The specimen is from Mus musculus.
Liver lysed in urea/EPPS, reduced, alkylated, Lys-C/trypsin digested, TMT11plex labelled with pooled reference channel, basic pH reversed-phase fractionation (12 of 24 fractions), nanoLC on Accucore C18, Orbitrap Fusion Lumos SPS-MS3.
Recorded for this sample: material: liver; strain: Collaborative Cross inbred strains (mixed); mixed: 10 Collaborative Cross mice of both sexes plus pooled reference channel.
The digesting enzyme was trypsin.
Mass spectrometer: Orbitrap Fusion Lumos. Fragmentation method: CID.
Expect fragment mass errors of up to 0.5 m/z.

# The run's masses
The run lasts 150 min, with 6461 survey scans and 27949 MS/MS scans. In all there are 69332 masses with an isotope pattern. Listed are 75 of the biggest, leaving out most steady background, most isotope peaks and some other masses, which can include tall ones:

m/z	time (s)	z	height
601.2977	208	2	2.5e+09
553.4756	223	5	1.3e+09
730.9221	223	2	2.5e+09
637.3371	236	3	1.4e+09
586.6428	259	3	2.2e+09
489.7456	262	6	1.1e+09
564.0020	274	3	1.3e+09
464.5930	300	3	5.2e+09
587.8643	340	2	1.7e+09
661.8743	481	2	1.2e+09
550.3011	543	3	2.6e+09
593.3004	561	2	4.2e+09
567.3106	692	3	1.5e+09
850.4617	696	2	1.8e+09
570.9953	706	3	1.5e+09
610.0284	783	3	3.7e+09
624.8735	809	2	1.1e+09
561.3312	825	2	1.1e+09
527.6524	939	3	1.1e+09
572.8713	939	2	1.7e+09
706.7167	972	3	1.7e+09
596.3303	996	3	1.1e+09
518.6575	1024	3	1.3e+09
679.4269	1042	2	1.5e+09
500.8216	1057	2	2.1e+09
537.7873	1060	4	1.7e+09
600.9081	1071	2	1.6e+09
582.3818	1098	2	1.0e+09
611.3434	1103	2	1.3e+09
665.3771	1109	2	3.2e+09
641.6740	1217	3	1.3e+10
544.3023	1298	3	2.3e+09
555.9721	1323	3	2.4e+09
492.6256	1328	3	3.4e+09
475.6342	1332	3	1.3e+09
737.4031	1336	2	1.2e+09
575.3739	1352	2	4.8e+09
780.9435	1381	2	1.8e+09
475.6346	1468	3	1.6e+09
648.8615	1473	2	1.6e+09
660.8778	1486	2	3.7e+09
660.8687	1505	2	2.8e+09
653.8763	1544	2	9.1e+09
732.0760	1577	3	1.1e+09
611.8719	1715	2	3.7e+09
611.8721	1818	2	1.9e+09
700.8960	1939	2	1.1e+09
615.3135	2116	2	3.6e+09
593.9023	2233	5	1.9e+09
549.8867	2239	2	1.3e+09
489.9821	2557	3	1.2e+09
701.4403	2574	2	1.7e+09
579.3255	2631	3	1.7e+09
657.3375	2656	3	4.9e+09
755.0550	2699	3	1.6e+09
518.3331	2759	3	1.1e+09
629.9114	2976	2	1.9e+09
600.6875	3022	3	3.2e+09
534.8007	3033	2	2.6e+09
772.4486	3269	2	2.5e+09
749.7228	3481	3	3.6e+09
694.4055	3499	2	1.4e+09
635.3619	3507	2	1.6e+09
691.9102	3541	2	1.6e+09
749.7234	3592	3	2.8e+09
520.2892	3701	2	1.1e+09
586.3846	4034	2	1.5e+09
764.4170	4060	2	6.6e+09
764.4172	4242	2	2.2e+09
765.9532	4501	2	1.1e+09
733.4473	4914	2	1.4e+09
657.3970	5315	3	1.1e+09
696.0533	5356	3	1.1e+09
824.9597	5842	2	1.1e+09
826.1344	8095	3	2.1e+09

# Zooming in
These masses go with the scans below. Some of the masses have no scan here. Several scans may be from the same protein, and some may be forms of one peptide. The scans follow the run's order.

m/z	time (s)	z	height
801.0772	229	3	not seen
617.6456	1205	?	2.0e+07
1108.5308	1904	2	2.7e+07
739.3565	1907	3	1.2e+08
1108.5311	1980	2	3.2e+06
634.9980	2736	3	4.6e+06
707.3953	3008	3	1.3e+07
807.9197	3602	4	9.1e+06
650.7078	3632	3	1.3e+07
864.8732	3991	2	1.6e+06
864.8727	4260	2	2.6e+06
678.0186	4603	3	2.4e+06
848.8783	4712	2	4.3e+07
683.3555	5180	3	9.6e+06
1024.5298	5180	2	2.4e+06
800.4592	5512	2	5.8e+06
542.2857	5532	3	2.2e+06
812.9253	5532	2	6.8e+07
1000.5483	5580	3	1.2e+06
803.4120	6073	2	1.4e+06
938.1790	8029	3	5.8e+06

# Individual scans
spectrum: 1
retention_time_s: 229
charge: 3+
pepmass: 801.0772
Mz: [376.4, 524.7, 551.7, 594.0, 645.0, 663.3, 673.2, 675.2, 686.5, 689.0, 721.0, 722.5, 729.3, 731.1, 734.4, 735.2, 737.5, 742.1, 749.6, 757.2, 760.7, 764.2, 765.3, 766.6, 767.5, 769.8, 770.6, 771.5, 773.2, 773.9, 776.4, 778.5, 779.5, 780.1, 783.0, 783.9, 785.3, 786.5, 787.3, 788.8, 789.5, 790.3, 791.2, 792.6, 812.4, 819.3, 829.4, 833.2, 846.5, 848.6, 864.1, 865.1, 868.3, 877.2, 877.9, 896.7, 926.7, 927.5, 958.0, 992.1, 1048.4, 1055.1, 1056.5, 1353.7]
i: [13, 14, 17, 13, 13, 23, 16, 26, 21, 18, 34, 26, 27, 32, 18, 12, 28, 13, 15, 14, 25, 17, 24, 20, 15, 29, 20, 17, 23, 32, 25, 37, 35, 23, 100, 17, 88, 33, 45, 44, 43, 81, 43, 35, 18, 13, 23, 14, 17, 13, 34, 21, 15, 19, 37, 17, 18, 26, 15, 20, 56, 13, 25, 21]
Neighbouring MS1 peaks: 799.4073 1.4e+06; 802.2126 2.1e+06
Assigned peaks: 376.4: y1 +K[+229.1629], 675.2: y4 +NQG, 1048.4: y7 +PYL, 524.7: y7++, 673.2: y9++ +C[+57.0215]H, 787.3: y11++ +VE, 927.5: b6, 1056.5: b7 +E, 1353.7: b9 +C[+57.0215]H, 864.1: b12++ +PYL
Peptide candidates:
  [+229.1629]-PVC[+57.0215]NQVEC[+57.0215]HPYLNQGK[+229.1629] (uncertain, 60%)
  anything else (uncertain, 40%)
Source protein: Estradiol 17 beta-dehydrogenase 5 (Akr1c6, P70694), if the peptide is right

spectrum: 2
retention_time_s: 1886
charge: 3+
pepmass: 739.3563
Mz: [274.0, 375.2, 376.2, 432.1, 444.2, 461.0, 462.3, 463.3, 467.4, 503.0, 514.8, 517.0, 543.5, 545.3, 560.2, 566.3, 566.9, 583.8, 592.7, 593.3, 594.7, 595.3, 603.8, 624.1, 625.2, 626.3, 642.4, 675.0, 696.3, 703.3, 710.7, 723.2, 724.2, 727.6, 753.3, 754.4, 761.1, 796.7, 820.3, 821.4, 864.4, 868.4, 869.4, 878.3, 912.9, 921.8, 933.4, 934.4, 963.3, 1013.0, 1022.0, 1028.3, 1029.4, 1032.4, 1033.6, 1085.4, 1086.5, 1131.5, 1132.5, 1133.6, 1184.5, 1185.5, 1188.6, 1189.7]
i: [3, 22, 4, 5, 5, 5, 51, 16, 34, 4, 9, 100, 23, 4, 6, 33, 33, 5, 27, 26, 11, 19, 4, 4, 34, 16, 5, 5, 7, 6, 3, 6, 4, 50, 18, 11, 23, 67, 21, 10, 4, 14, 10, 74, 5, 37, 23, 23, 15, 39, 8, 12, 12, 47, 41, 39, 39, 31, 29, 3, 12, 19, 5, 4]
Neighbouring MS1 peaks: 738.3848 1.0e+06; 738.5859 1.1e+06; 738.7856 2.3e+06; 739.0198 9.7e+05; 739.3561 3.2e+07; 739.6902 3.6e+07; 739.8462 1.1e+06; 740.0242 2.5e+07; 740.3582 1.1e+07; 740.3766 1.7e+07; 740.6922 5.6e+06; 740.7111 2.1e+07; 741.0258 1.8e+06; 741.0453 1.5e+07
Assigned peaks: 274.0: y2 +VR, 375.2: y3 +T, 462.3: y4 +S, 625.2: y5 +Y, 696.3: y6 +A, 753.3: y7 +G, 868.4: y8 +D, 1028.3: y9 +C[+57.0215], 514.8: y9++, 1085.4: y10 +G, 543.5: y10++, 1184.5: y11 +V, 592.7: y11++, 642.4: y12++ +V, 545.3: b3 +[+229.1629]-DVT, 820.3: b5 +C[+57.0215]D, 933.4: b6 +L, 1032.4: b7 +V, 1131.5: b8 +V, 566.3: b8++, 1188.6: b9 +G, 594.7: b9++, 675.0: b10++ +C[+57.0215], 761.1: b12++ +DG, 796.7: b13++ +A, 921.8: b15++ +YS, 1022.0: b17++ +TV, 583.8: y11-H2O++, 376.2: y3 isotope, 463.3: y4 isotope, 626.3: y5 isotope, 754.4: y7 isotope, 821.4: b5 isotope, 1189.7: b9 isotope
Peptide candidates:
  [+229.1629]-DVTC[+57.0215]DLVVGC[+57.0215]DGAYSTVR (secure, 99%)
Source protein: Kynurenine 3-monooxygenase (Kmo, Q91WN4)

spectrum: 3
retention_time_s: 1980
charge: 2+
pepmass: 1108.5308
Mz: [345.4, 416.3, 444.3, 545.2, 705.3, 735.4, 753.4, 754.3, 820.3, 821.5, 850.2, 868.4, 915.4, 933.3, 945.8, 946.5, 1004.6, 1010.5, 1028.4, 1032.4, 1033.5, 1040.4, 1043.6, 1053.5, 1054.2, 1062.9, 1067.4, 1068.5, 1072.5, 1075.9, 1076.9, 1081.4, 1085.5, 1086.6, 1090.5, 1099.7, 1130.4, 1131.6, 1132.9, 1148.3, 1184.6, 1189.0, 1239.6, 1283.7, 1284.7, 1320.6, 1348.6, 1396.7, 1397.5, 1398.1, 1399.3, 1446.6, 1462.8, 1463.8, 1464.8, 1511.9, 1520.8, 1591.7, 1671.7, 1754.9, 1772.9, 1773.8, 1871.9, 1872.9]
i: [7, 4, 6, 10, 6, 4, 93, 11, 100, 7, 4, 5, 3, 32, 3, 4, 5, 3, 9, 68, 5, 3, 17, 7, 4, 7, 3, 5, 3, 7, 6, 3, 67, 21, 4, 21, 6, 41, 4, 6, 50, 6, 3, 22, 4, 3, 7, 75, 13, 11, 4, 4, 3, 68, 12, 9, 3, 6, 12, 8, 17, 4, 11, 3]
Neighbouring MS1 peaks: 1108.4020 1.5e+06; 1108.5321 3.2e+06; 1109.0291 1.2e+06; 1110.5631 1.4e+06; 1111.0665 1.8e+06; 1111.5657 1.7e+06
The same neutral mass as scan 2, in a different charge state, but 2 min later. Shared peaks include scan 2's b6, b7, b8, y7, y8, y9, y10 and y11.
Assigned peaks: 753.4: y7, 868.4: y8 +D, 1028.4: y9 +C[+57.0215], 1085.5: y10 +G, 1184.6: y11 +V, 1283.7: y12 +V, 1396.7: y13 +L, 1511.9: y14 +D, 1671.7: y15 +C[+57.0215], 1772.9: y16 +T, 1871.9: y17 +V, 345.4: b1 +[+229.1629]-D, 545.2: b3 +VT, 705.3: b4 +C[+57.0215], 820.3: b5 +D, 933.3: b6 +L, 1032.4: b7 +V, 1131.6: b8 +V, 1348.6: b10 +GC[+57.0215], 1463.8: b11 +D, 1520.8: b12 +G, 1591.7: b13 +A, 735.4: y7-H2O, 1010.5: y9-H2O, 1067.4: y10-H2O, 1068.5: y10-NH3, 915.4: b6-H2O, 416.3: a2, 1004.6: a7, 1320.6: a10, 1099.7: prec-H2O++, 754.3: y7 isotope, 821.5: b5 isotope, 1033.5: b7 isotope, 1086.6: y10 isotope, 1284.7: y12 isotope, 1464.8: b11 isotope, 1773.8: y16 isotope, 1872.9: y17 isotope
Peptide candidates:
  [+229.1629]-DVTC[+57.0215]DLVVGC[+57.0215]DGAYSTVR (secure, 99%)
Source protein: Kynurenine 3-monooxygenase (Kmo, Q91WN4)

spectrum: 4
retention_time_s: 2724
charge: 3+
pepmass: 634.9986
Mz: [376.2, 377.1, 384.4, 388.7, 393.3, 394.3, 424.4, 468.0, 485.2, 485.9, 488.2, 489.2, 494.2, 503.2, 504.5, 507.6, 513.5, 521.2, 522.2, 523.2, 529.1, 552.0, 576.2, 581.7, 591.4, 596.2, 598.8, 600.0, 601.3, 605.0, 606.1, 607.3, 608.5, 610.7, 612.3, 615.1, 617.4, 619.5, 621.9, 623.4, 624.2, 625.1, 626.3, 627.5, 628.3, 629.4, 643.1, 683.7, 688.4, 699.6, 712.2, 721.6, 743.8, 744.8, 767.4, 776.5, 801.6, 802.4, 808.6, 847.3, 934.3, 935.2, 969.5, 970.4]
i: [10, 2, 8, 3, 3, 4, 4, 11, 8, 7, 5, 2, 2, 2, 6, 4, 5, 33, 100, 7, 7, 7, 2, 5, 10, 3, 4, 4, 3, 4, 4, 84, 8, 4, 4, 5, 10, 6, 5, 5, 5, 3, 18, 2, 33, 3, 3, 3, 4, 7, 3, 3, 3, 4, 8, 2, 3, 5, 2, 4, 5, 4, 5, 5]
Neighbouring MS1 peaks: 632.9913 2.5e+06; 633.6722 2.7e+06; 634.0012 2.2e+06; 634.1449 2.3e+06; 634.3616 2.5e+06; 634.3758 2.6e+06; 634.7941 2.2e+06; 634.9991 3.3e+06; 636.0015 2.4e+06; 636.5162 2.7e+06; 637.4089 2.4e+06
Assigned peaks: 488.2: y4, 601.3: y5 +L, 688.4: y6 +S, 801.6: y7 +L, 847.3: b6, 468.0: b7++ +S
Peptide candidates:
  [+229.1629]-EC[+57.0215]ADAASPALSLAELR (probable, 90%)
Source protein: Mutated in colorectal cancers (Mcc, E9PWI3)

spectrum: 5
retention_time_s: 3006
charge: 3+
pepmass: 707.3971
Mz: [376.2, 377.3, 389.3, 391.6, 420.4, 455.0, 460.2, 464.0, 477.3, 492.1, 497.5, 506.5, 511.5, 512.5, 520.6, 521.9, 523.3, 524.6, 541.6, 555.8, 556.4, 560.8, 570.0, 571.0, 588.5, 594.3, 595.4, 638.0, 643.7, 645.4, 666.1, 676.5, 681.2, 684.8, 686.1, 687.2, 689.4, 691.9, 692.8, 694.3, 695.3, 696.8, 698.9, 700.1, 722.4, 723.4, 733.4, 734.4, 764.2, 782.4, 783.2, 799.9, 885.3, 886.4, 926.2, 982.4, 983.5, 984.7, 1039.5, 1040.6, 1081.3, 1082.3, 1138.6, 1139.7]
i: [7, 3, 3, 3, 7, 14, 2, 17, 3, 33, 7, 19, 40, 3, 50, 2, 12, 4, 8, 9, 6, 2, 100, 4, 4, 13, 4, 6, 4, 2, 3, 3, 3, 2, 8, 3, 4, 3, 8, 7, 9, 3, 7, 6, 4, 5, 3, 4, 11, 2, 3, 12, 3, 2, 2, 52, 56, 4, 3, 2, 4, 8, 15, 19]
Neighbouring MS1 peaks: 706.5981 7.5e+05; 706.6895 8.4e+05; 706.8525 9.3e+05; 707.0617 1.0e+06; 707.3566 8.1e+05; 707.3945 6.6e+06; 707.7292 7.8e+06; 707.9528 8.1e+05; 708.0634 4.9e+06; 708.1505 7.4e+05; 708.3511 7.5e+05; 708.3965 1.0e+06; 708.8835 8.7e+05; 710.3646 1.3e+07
Assigned peaks: 376.2: y1 +K[+229.1629], 523.3: y2 +F, 594.3: y3 +A, 722.4: y4 +Q, 982.4: y6 +PY, 492.1: y6++, 541.6: y7++ +V, 645.4: b4, 782.4: b5 +H, 464.0: b7++ +GS, 1039.5: b8 +I, 520.6: b8++, 1138.6: b9 +V, 570.0: b9++, 799.9: b13++, 455.0: b7-H2O++, 764.2: b12++ or b5-H2O, 377.3: y1 isotope, 595.4: y3 isotope, 1040.6: b8 isotope
Peptide candidates:
  [+229.1629]-WGTAHGSIVPYQAFK[+229.1629] (secure, 99%)
Source protein: Succinyl-CoA:glutarate CoA-transferase (Sugct, Q7TNE1)

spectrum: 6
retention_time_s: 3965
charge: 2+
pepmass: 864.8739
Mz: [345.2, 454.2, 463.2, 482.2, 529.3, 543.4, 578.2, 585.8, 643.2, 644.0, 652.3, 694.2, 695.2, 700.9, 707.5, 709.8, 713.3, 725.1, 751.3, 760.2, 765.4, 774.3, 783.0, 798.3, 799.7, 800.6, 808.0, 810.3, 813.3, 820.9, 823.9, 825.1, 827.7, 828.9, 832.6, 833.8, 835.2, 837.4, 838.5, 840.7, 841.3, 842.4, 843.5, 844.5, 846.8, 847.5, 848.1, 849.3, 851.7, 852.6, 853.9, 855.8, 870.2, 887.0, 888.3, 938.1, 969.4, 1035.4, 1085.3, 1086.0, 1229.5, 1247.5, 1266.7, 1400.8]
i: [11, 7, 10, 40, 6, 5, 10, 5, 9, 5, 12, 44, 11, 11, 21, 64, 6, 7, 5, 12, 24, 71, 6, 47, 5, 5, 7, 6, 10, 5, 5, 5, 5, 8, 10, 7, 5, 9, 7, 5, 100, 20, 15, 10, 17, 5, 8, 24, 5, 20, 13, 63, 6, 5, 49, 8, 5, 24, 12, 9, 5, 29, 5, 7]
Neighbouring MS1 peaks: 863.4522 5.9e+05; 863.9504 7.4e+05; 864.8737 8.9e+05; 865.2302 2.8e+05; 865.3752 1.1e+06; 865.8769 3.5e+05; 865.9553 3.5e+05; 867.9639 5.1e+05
Assigned peaks: 888.3: y6, 1035.4: y7 +F, 1247.5: y9 +PD, 345.2: b1 +[+229.1629]-D, 482.2: b2 +H, 694.2: b4 +PD, 841.3: b5 +F, 652.3: b8++ +PFW[+31.9898], 709.8: b9++ +D, 774.3: b10++ +E, 870.2: y6-H2O, 1229.5: y9-H2O, 454.2: a2, 855.8: prec-H2O++, 695.2: b4 isotope, 842.4: b5 isotope
Peptide candidates:
  [+229.1629]-DHPDFPFW[+31.9898]DEY (probable, 90%)
Source protein: Estradiol 17 beta-dehydrogenase 5 (Akr1c6, P70694)

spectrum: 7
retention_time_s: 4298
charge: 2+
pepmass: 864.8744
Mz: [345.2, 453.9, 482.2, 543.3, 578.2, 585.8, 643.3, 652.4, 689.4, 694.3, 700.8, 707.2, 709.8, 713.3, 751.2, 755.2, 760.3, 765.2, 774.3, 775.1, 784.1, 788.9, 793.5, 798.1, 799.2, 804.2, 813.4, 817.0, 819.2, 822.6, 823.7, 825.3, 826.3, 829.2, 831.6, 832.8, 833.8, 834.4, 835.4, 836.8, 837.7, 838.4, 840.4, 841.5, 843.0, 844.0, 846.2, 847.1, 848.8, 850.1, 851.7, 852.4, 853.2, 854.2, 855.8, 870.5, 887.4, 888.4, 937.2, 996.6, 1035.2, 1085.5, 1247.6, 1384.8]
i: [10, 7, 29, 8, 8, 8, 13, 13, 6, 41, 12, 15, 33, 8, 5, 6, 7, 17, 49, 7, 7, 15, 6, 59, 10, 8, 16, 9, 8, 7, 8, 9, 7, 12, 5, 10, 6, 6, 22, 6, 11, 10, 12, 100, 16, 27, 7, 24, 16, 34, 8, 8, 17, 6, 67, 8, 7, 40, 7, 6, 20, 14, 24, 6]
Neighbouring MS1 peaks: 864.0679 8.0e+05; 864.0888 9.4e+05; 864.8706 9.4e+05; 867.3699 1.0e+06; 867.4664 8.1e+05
The same precursor as scan 6, but 6 min later. Shared peaks include that scan's b4, b5, b8++, b9++, b10++, y6, y7 and y9.
Assigned peaks: 888.4: y6, 1035.2: y7 +F, 1247.6: y9 +PD, 345.2: b1 +[+229.1629]-D, 482.2: b2 +H, 694.3: b4 +PD, 841.5: b5 +F, 1085.5: b7 +PF, 652.4: b8++ +W[+31.9898], 709.8: b9++ +D, 774.3: b10++ +E, 813.4: a5, 855.8: prec-H2O++
Peptide candidates:
  [+229.1629]-DHPDFPFW[+31.9898]DEY (probable, 90%)
Source protein: Estradiol 17 beta-dehydrogenase 5 (Akr1c6, P70694)

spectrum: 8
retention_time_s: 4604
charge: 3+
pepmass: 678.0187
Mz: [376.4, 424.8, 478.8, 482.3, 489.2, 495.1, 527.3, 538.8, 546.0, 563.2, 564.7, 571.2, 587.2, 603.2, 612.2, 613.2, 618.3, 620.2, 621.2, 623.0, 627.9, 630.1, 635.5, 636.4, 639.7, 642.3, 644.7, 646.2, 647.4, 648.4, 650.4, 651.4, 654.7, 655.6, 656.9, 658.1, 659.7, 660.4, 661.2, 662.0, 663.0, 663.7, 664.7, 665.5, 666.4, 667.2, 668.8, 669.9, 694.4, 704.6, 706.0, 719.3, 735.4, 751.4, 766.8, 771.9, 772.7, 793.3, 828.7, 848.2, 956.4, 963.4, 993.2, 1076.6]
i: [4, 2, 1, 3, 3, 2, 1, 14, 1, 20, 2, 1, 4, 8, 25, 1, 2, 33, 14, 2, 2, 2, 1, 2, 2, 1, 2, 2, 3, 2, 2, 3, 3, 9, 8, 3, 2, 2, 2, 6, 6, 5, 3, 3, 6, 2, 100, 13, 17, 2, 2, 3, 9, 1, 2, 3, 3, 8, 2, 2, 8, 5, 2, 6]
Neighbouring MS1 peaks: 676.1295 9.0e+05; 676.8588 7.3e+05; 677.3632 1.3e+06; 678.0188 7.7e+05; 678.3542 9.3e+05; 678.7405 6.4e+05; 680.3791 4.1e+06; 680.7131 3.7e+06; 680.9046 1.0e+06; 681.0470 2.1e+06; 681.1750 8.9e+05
Assigned peaks: 563.2: y4, 694.4: y5 +M, 793.3: y6 +V, 956.4: y7 +Y, 719.3: b4, 963.4: b6 +ED, 1076.6: b7 +I, 538.8: b7++, 620.2: b8++ +Y, 735.4: b10++ +VM
Peptide candidates:
  [+229.1629]-NVYLEDIYVMPQYR (secure, 99%)
Source protein: Thialysine N-epsilon-acetyltransferase (Sat2, Q6P8J2)

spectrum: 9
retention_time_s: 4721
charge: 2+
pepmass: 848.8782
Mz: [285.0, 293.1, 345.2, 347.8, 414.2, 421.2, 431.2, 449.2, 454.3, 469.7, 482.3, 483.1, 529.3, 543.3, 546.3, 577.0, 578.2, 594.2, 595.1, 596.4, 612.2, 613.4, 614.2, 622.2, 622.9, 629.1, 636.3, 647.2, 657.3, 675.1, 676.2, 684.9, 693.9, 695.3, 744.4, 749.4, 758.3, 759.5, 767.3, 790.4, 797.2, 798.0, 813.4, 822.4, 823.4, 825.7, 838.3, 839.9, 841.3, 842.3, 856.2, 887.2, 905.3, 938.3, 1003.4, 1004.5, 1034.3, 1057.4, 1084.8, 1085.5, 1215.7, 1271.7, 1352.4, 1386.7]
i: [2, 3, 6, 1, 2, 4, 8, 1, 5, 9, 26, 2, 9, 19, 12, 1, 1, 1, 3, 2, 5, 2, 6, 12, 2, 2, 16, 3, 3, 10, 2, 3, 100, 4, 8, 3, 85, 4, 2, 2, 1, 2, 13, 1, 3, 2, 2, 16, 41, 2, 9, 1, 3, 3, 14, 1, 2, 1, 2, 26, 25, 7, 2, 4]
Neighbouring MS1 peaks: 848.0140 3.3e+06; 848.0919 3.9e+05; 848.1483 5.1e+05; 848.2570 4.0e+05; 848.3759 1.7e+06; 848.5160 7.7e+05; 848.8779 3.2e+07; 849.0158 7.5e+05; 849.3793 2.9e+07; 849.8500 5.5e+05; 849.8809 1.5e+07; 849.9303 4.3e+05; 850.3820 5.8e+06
Relative to scan 6, this peptide measures about 31.99 Da lighter. The peaks in common include that scan's b1, b2 and b5. Shifted by that mass, divided by the ion's charge: scan 6's b8++ to 636.3, b9++ to 693.9, b10++ to 758.3, y6 to 856.2, y7 to 1003.4.
Assigned peaks: 612.2: y4, 856.2: y6 +PF, 1003.4: y7 +F, 1215.7: y9 +PD, 1352.4: y10 +H, 345.2: b1 +[+229.1629]-D, 482.3: b2 +H, 841.3: b5 +PDF, 938.3: b6 +P, 469.7: b6++, 1085.5: b7 +F, 543.3: b7++, 1271.7: b8 +W, 636.3: b8++, 1386.7: b9 +D, 693.9: b9++, 758.3: b10++ +E, 293.1: y2-H2O, 838.3: y6-H2O, 823.4: b5-H2O, 454.3: a2, 813.4: a5, 839.9: prec-H2O++, 483.1: b2 isotope, 613.4: y4 isotope, 842.3: b5 isotope, 1004.5: y7 isotope
Peptide candidates:
  [+229.1629]-DHPDFPFWDEY (secure, 99%)
Source protein: Estradiol 17 beta-dehydrogenase 5 (Akr1c6, P70694)

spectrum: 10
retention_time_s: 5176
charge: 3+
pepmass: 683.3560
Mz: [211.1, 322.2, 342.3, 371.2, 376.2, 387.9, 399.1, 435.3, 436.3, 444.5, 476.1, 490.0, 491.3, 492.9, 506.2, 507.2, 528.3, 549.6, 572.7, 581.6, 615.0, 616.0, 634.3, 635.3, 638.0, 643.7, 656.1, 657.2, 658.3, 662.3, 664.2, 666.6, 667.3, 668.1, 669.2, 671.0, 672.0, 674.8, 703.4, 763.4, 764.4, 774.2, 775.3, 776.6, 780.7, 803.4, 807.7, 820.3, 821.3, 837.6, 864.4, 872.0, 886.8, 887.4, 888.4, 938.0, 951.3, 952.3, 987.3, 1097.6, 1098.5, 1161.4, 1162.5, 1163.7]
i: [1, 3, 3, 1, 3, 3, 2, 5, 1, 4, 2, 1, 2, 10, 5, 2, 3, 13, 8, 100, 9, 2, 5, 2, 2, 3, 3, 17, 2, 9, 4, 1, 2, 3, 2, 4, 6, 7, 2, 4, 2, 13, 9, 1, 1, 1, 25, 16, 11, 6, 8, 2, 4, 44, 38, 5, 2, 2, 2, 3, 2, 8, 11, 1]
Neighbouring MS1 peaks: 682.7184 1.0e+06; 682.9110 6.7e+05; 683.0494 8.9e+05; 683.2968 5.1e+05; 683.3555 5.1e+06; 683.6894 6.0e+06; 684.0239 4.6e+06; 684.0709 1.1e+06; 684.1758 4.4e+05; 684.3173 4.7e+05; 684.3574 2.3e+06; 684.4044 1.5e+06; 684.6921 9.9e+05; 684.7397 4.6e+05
Assigned peaks: 322.2: y2 +M[+15.9949]R, 435.3: y3 +L, 506.2: y4 +A, 634.3: y5 +Q, 763.4: y6 +E, 820.3: y7 +G, 951.3: y8 +M, 476.1: y8++, 1161.4: y10 +PL, 581.6: y10++, 491.3: b2 +[+229.1629]-NF, 703.4: b4 +PD, 774.2: b5 +A, 887.4: b6 +I, 492.9: b7++ +P, 1097.6: b8 +L, 549.6: b8++, 615.0: b9++ +M, 807.7: b13++, 436.3: y3 isotope, 507.2: y4 isotope, 635.3: y5 isotope, 764.4: y6 isotope, 821.3: y7 isotope, 1098.5: b8 isotope
Peptide candidates:
  [+229.1629]-NFPDAIPLMGEQALM[+15.9949]R (secure, 99%)
Source protein: Kynurenine 3-monooxygenase (Kmo, Q91WN4)

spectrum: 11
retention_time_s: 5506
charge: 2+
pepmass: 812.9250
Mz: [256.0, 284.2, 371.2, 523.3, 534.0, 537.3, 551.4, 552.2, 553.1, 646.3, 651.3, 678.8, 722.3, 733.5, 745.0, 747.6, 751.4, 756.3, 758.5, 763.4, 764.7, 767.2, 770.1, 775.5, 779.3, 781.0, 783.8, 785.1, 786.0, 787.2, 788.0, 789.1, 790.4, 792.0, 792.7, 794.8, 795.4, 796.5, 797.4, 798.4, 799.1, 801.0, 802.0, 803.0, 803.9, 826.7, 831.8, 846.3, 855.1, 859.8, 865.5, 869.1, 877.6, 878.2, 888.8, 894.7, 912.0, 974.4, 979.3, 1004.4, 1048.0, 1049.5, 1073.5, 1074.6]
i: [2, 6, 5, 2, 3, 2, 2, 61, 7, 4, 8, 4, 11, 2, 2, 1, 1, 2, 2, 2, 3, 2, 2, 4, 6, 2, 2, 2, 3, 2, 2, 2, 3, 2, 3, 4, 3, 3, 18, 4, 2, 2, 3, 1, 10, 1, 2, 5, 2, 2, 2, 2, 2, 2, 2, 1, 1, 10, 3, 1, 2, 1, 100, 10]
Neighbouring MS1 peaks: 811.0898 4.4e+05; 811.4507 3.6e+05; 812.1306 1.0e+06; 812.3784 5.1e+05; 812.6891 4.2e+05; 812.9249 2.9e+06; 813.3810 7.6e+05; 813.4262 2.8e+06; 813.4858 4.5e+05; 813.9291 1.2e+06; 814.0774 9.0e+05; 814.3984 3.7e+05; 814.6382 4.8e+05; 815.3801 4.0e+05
Assigned peaks: 552.2: y4, 651.3: y5 +V, 779.3: y6 +Q, 646.3: b4, 846.3: b6 +SL, 974.4: b7 +Q, 1073.5: b8 +V, 803.9: prec-H2O++, 553.1: y4 isotope, 1074.6: b8 isotope
Peptide candidates:
  [+229.1629]-STDISLQVPWSY (probable, 90%)
Source protein: Kynurenine 3-monooxygenase (Kmo, Q91WN4)

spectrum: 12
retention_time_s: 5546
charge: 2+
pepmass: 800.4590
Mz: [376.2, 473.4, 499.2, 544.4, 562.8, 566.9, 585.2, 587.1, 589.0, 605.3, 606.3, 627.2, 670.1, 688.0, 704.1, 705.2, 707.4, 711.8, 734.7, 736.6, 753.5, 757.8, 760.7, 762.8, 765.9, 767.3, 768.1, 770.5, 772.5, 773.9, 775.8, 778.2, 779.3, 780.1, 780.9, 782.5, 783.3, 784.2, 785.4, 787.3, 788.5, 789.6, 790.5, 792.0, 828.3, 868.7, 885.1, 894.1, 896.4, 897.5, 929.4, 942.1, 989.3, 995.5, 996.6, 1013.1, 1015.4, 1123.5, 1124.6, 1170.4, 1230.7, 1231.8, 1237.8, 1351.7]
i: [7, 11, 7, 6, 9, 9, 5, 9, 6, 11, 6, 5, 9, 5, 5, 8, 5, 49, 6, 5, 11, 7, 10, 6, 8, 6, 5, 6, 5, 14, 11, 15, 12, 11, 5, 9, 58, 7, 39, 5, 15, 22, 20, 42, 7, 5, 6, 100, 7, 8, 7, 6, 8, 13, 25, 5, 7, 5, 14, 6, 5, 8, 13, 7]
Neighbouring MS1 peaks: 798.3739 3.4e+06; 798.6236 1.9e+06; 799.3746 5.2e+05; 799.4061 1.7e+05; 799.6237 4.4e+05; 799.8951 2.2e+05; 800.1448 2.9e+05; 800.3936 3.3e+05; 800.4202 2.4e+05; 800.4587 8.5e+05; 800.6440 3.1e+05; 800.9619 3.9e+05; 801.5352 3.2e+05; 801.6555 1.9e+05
Assigned peaks: 605.3: y6, 704.1: y7 +V, 499.2: b3 +[+229.1629]-VAV, 783.3: b7, 896.4: b8 +L, 995.5: b9 +V, 1123.5: b11 +GA, 587.1: y6-H2O, 784.2: b7 isotope
Peptide candidates:
  [+229.1629]-VAVIGGGLVGALNAC[+57.0215] (uncertain, 40%)
  anything else (uncertain, 60%)
Source protein: Kynurenine 3-monooxygenase (Kmo, Q91WN4), if the peptide is right

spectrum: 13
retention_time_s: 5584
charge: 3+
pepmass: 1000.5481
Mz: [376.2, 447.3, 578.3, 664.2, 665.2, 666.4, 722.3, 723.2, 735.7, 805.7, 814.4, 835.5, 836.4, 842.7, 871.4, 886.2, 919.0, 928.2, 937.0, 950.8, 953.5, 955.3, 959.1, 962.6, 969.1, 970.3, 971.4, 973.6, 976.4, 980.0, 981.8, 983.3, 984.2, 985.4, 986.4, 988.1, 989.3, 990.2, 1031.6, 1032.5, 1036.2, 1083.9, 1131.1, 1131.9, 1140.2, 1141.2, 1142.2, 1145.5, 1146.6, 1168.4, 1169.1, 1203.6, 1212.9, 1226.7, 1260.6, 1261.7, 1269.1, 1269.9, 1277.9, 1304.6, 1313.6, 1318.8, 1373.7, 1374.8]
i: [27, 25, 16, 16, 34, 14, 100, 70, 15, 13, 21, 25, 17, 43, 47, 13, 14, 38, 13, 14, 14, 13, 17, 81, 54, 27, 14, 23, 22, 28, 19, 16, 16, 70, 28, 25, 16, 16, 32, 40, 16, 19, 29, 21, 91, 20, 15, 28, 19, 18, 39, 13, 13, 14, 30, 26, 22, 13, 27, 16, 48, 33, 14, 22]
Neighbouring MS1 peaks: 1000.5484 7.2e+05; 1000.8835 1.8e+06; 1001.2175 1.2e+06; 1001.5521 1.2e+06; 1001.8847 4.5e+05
Assigned peaks: 376.2: y1 +K[+229.1629], 447.3: y2 +A, 578.3: y3 +M, 665.2: y4 +S, 722.3: y5 +G, 835.5: y6 +L, 1031.6: y8 +PV, 1145.5: y9 +N, 1260.6: y10 +D, 1373.7: y11 +L, 928.2: b14++, 985.4: b15++ +N, 919.0: b14-H2O++, 1146.6: y9 isotope, 1261.7: y10 isotope
Peptide candidates:
  EK[+229.1629]QWVDQSSPVLLDNPVLGSMAK[+229.1629] (probable, 90%)
Source protein: Estradiol 17 beta-dehydrogenase 5 (Akr1c6, P70694)

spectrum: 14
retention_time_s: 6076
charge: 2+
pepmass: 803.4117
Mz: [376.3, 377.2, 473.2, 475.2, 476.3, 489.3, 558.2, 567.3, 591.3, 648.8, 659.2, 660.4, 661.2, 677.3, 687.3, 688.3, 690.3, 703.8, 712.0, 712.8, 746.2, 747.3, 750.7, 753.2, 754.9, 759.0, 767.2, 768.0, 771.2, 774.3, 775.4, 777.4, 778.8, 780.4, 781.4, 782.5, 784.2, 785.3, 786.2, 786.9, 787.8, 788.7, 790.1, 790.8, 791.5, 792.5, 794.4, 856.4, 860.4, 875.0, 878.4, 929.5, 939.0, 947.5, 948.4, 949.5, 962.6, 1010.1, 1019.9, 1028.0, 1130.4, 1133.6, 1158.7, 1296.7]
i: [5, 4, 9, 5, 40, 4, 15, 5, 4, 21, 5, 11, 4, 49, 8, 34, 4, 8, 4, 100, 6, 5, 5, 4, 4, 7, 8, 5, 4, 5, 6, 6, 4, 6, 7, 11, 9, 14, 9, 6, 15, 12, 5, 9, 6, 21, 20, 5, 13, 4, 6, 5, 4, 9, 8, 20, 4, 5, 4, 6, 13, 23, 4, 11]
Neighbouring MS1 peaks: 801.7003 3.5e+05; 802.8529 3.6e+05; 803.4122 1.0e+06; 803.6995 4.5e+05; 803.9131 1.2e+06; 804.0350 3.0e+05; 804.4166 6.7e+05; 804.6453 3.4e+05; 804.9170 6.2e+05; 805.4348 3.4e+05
Assigned peaks: 473.2: y4, 659.2: y5 +W, 746.2: y6 +S, 1130.4: y10, 377.2: b1 +[+229.1629]-F, 476.3: b2 +V, 660.4: b4 +PS, 860.4: b6 +SL, 947.5: b7 +S, 1133.6: b8 +W, 1296.7: b9 +Y, 929.5: b7-H2O, 794.4: prec-H2O++, 661.2: b4 isotope
Peptide candidates:
  [+229.1629]-FVPSSLSWYGAY (secure, 99%)
Source protein: Carnitine O-palmitoyltransferase 2, mitochondrial (Cpt2, P52825)

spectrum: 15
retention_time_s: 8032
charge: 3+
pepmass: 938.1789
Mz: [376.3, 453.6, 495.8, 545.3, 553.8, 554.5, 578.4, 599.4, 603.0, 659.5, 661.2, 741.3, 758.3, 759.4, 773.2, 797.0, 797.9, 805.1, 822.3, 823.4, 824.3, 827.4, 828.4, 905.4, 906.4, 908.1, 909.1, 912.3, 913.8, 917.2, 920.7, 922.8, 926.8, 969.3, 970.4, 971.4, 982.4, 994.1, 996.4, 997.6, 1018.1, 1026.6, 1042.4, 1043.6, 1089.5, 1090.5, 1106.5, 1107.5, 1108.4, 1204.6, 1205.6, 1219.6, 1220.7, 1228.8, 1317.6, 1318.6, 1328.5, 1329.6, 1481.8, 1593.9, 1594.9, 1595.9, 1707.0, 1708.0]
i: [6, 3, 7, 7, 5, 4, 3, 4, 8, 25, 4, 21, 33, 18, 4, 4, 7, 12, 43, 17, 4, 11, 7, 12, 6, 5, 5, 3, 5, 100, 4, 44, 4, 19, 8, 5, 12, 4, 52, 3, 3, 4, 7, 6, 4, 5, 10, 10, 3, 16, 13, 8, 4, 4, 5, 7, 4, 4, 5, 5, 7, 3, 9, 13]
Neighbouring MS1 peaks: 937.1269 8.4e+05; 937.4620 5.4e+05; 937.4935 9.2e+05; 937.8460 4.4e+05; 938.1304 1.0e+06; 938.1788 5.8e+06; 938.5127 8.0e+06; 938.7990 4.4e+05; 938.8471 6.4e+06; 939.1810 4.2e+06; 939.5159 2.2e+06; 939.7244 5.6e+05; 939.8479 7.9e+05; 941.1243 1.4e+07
Assigned peaks: 376.3: y1 +K[+229.1629], 578.4: y3 +AM, 822.3: y5 +PM[+15.9949], 969.3: y6 +F, 1106.5: y7 +H, 553.8: y7++, 1219.6: y8 +I, 805.1: y11++ +LYL, 1107.5: y16++, 599.4: b3 +[+229.1629]-QLQ, 827.4: b5 +LD, 1204.6: b8 +YVD, 1317.6: b9 +L, 659.5: b9++, 741.3: b10++ +Y, 1593.9: b11 +L, 1707.0: b12 +I, 922.8: b13++ +H, 996.4: b14++ +F, 823.4: y5 isotope, 970.4: y6 isotope, 1205.6: b8 isotope, 1220.7: y8 isotope
Peptide candidates:
  [+229.1629]-QLQLDYVDLYLIHFPM[+15.9949]AMK[+229.1629] (probable, 85%)
  [+229.1629]-QLQLDYVDLYLIHFPMAM[+15.9949]K[+229.1629] (outside chance, 15%)
The doubt is over which residue is modified.
Source protein: Estradiol 17 beta-dehydrogenase 5 (Akr1c6, P70694)

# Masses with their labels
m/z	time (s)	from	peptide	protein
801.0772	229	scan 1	[+229.1629]-PVC[+57.0215]NQVEC[+57.0215]HPYLNQGK[+229.1629] (uncertain)	Akr1c6, if the peptide is right
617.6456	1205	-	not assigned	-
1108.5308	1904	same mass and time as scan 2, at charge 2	[+229.1629]-DVTC[+57.0215]DLVVGC[+57.0215]DGAYSTVR	Kmo
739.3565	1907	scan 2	[+229.1629]-DVTC[+57.0215]DLVVGC[+57.0215]DGAYSTVR	Kmo
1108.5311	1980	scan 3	[+229.1629]-DVTC[+57.0215]DLVVGC[+57.0215]DGAYSTVR	Kmo
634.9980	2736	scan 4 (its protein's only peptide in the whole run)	[+229.1629]-EC[+57.0215]ADAASPALSLAELR	Mcc (rests on one peptide)
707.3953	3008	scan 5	[+229.1629]-WGTAHGSIVPYQAFK[+229.1629]	Sugct
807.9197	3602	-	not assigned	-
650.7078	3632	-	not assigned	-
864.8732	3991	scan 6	[+229.1629]-DHPDFPFW[+31.9898]DEY	Akr1c6
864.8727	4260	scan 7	[+229.1629]-DHPDFPFW[+31.9898]DEY	Akr1c6
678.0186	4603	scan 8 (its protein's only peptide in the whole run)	[+229.1629]-NVYLEDIYVMPQYR	Sat2 (rests on one peptide)
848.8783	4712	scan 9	[+229.1629]-DHPDFPFWDEY	Akr1c6
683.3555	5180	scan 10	[+229.1629]-NFPDAIPLMGEQALM[+15.9949]R	Kmo
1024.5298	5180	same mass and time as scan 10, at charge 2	[+229.1629]-NFPDAIPLMGEQALM[+15.9949]R	Kmo
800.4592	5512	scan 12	[+229.1629]-VAVIGGGLVGALNAC[+57.0215] (only a guess)	Kmo, if the peptide is right
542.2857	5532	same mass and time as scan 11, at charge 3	[+229.1629]-STDISLQVPWSY	Kmo
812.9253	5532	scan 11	[+229.1629]-STDISLQVPWSY	Kmo
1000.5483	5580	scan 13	EK[+229.1629]QWVDQSSPVLLDNPVLGSMAK[+229.1629]	Akr1c6
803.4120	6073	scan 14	[+229.1629]-FVPSSLSWYGAY	Cpt2
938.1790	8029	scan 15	[+229.1629]-QLQLDYVDLYLIHFPM[+15.9949]AMK[+229.1629] (site uncertain)	Akr1c6

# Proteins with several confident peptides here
- Scans 2, 3, 10 and 11: 3 peptides of Kynurenine 3-monooxygenase (Kmo, Q91WN4). These scans cover residues 157-174, 260-275 and 468-479 of its 479 residues. Scan 12 may belong here too.
- Scans 6, 7, 9, 13 and 15: 3 peptides of Estradiol 17 beta-dehydrogenase 5 (Akr1c6, P70694). These scans cover residues 105-123, 224-246 and 313-323 of its 323 residues. Scan 1 may belong here too.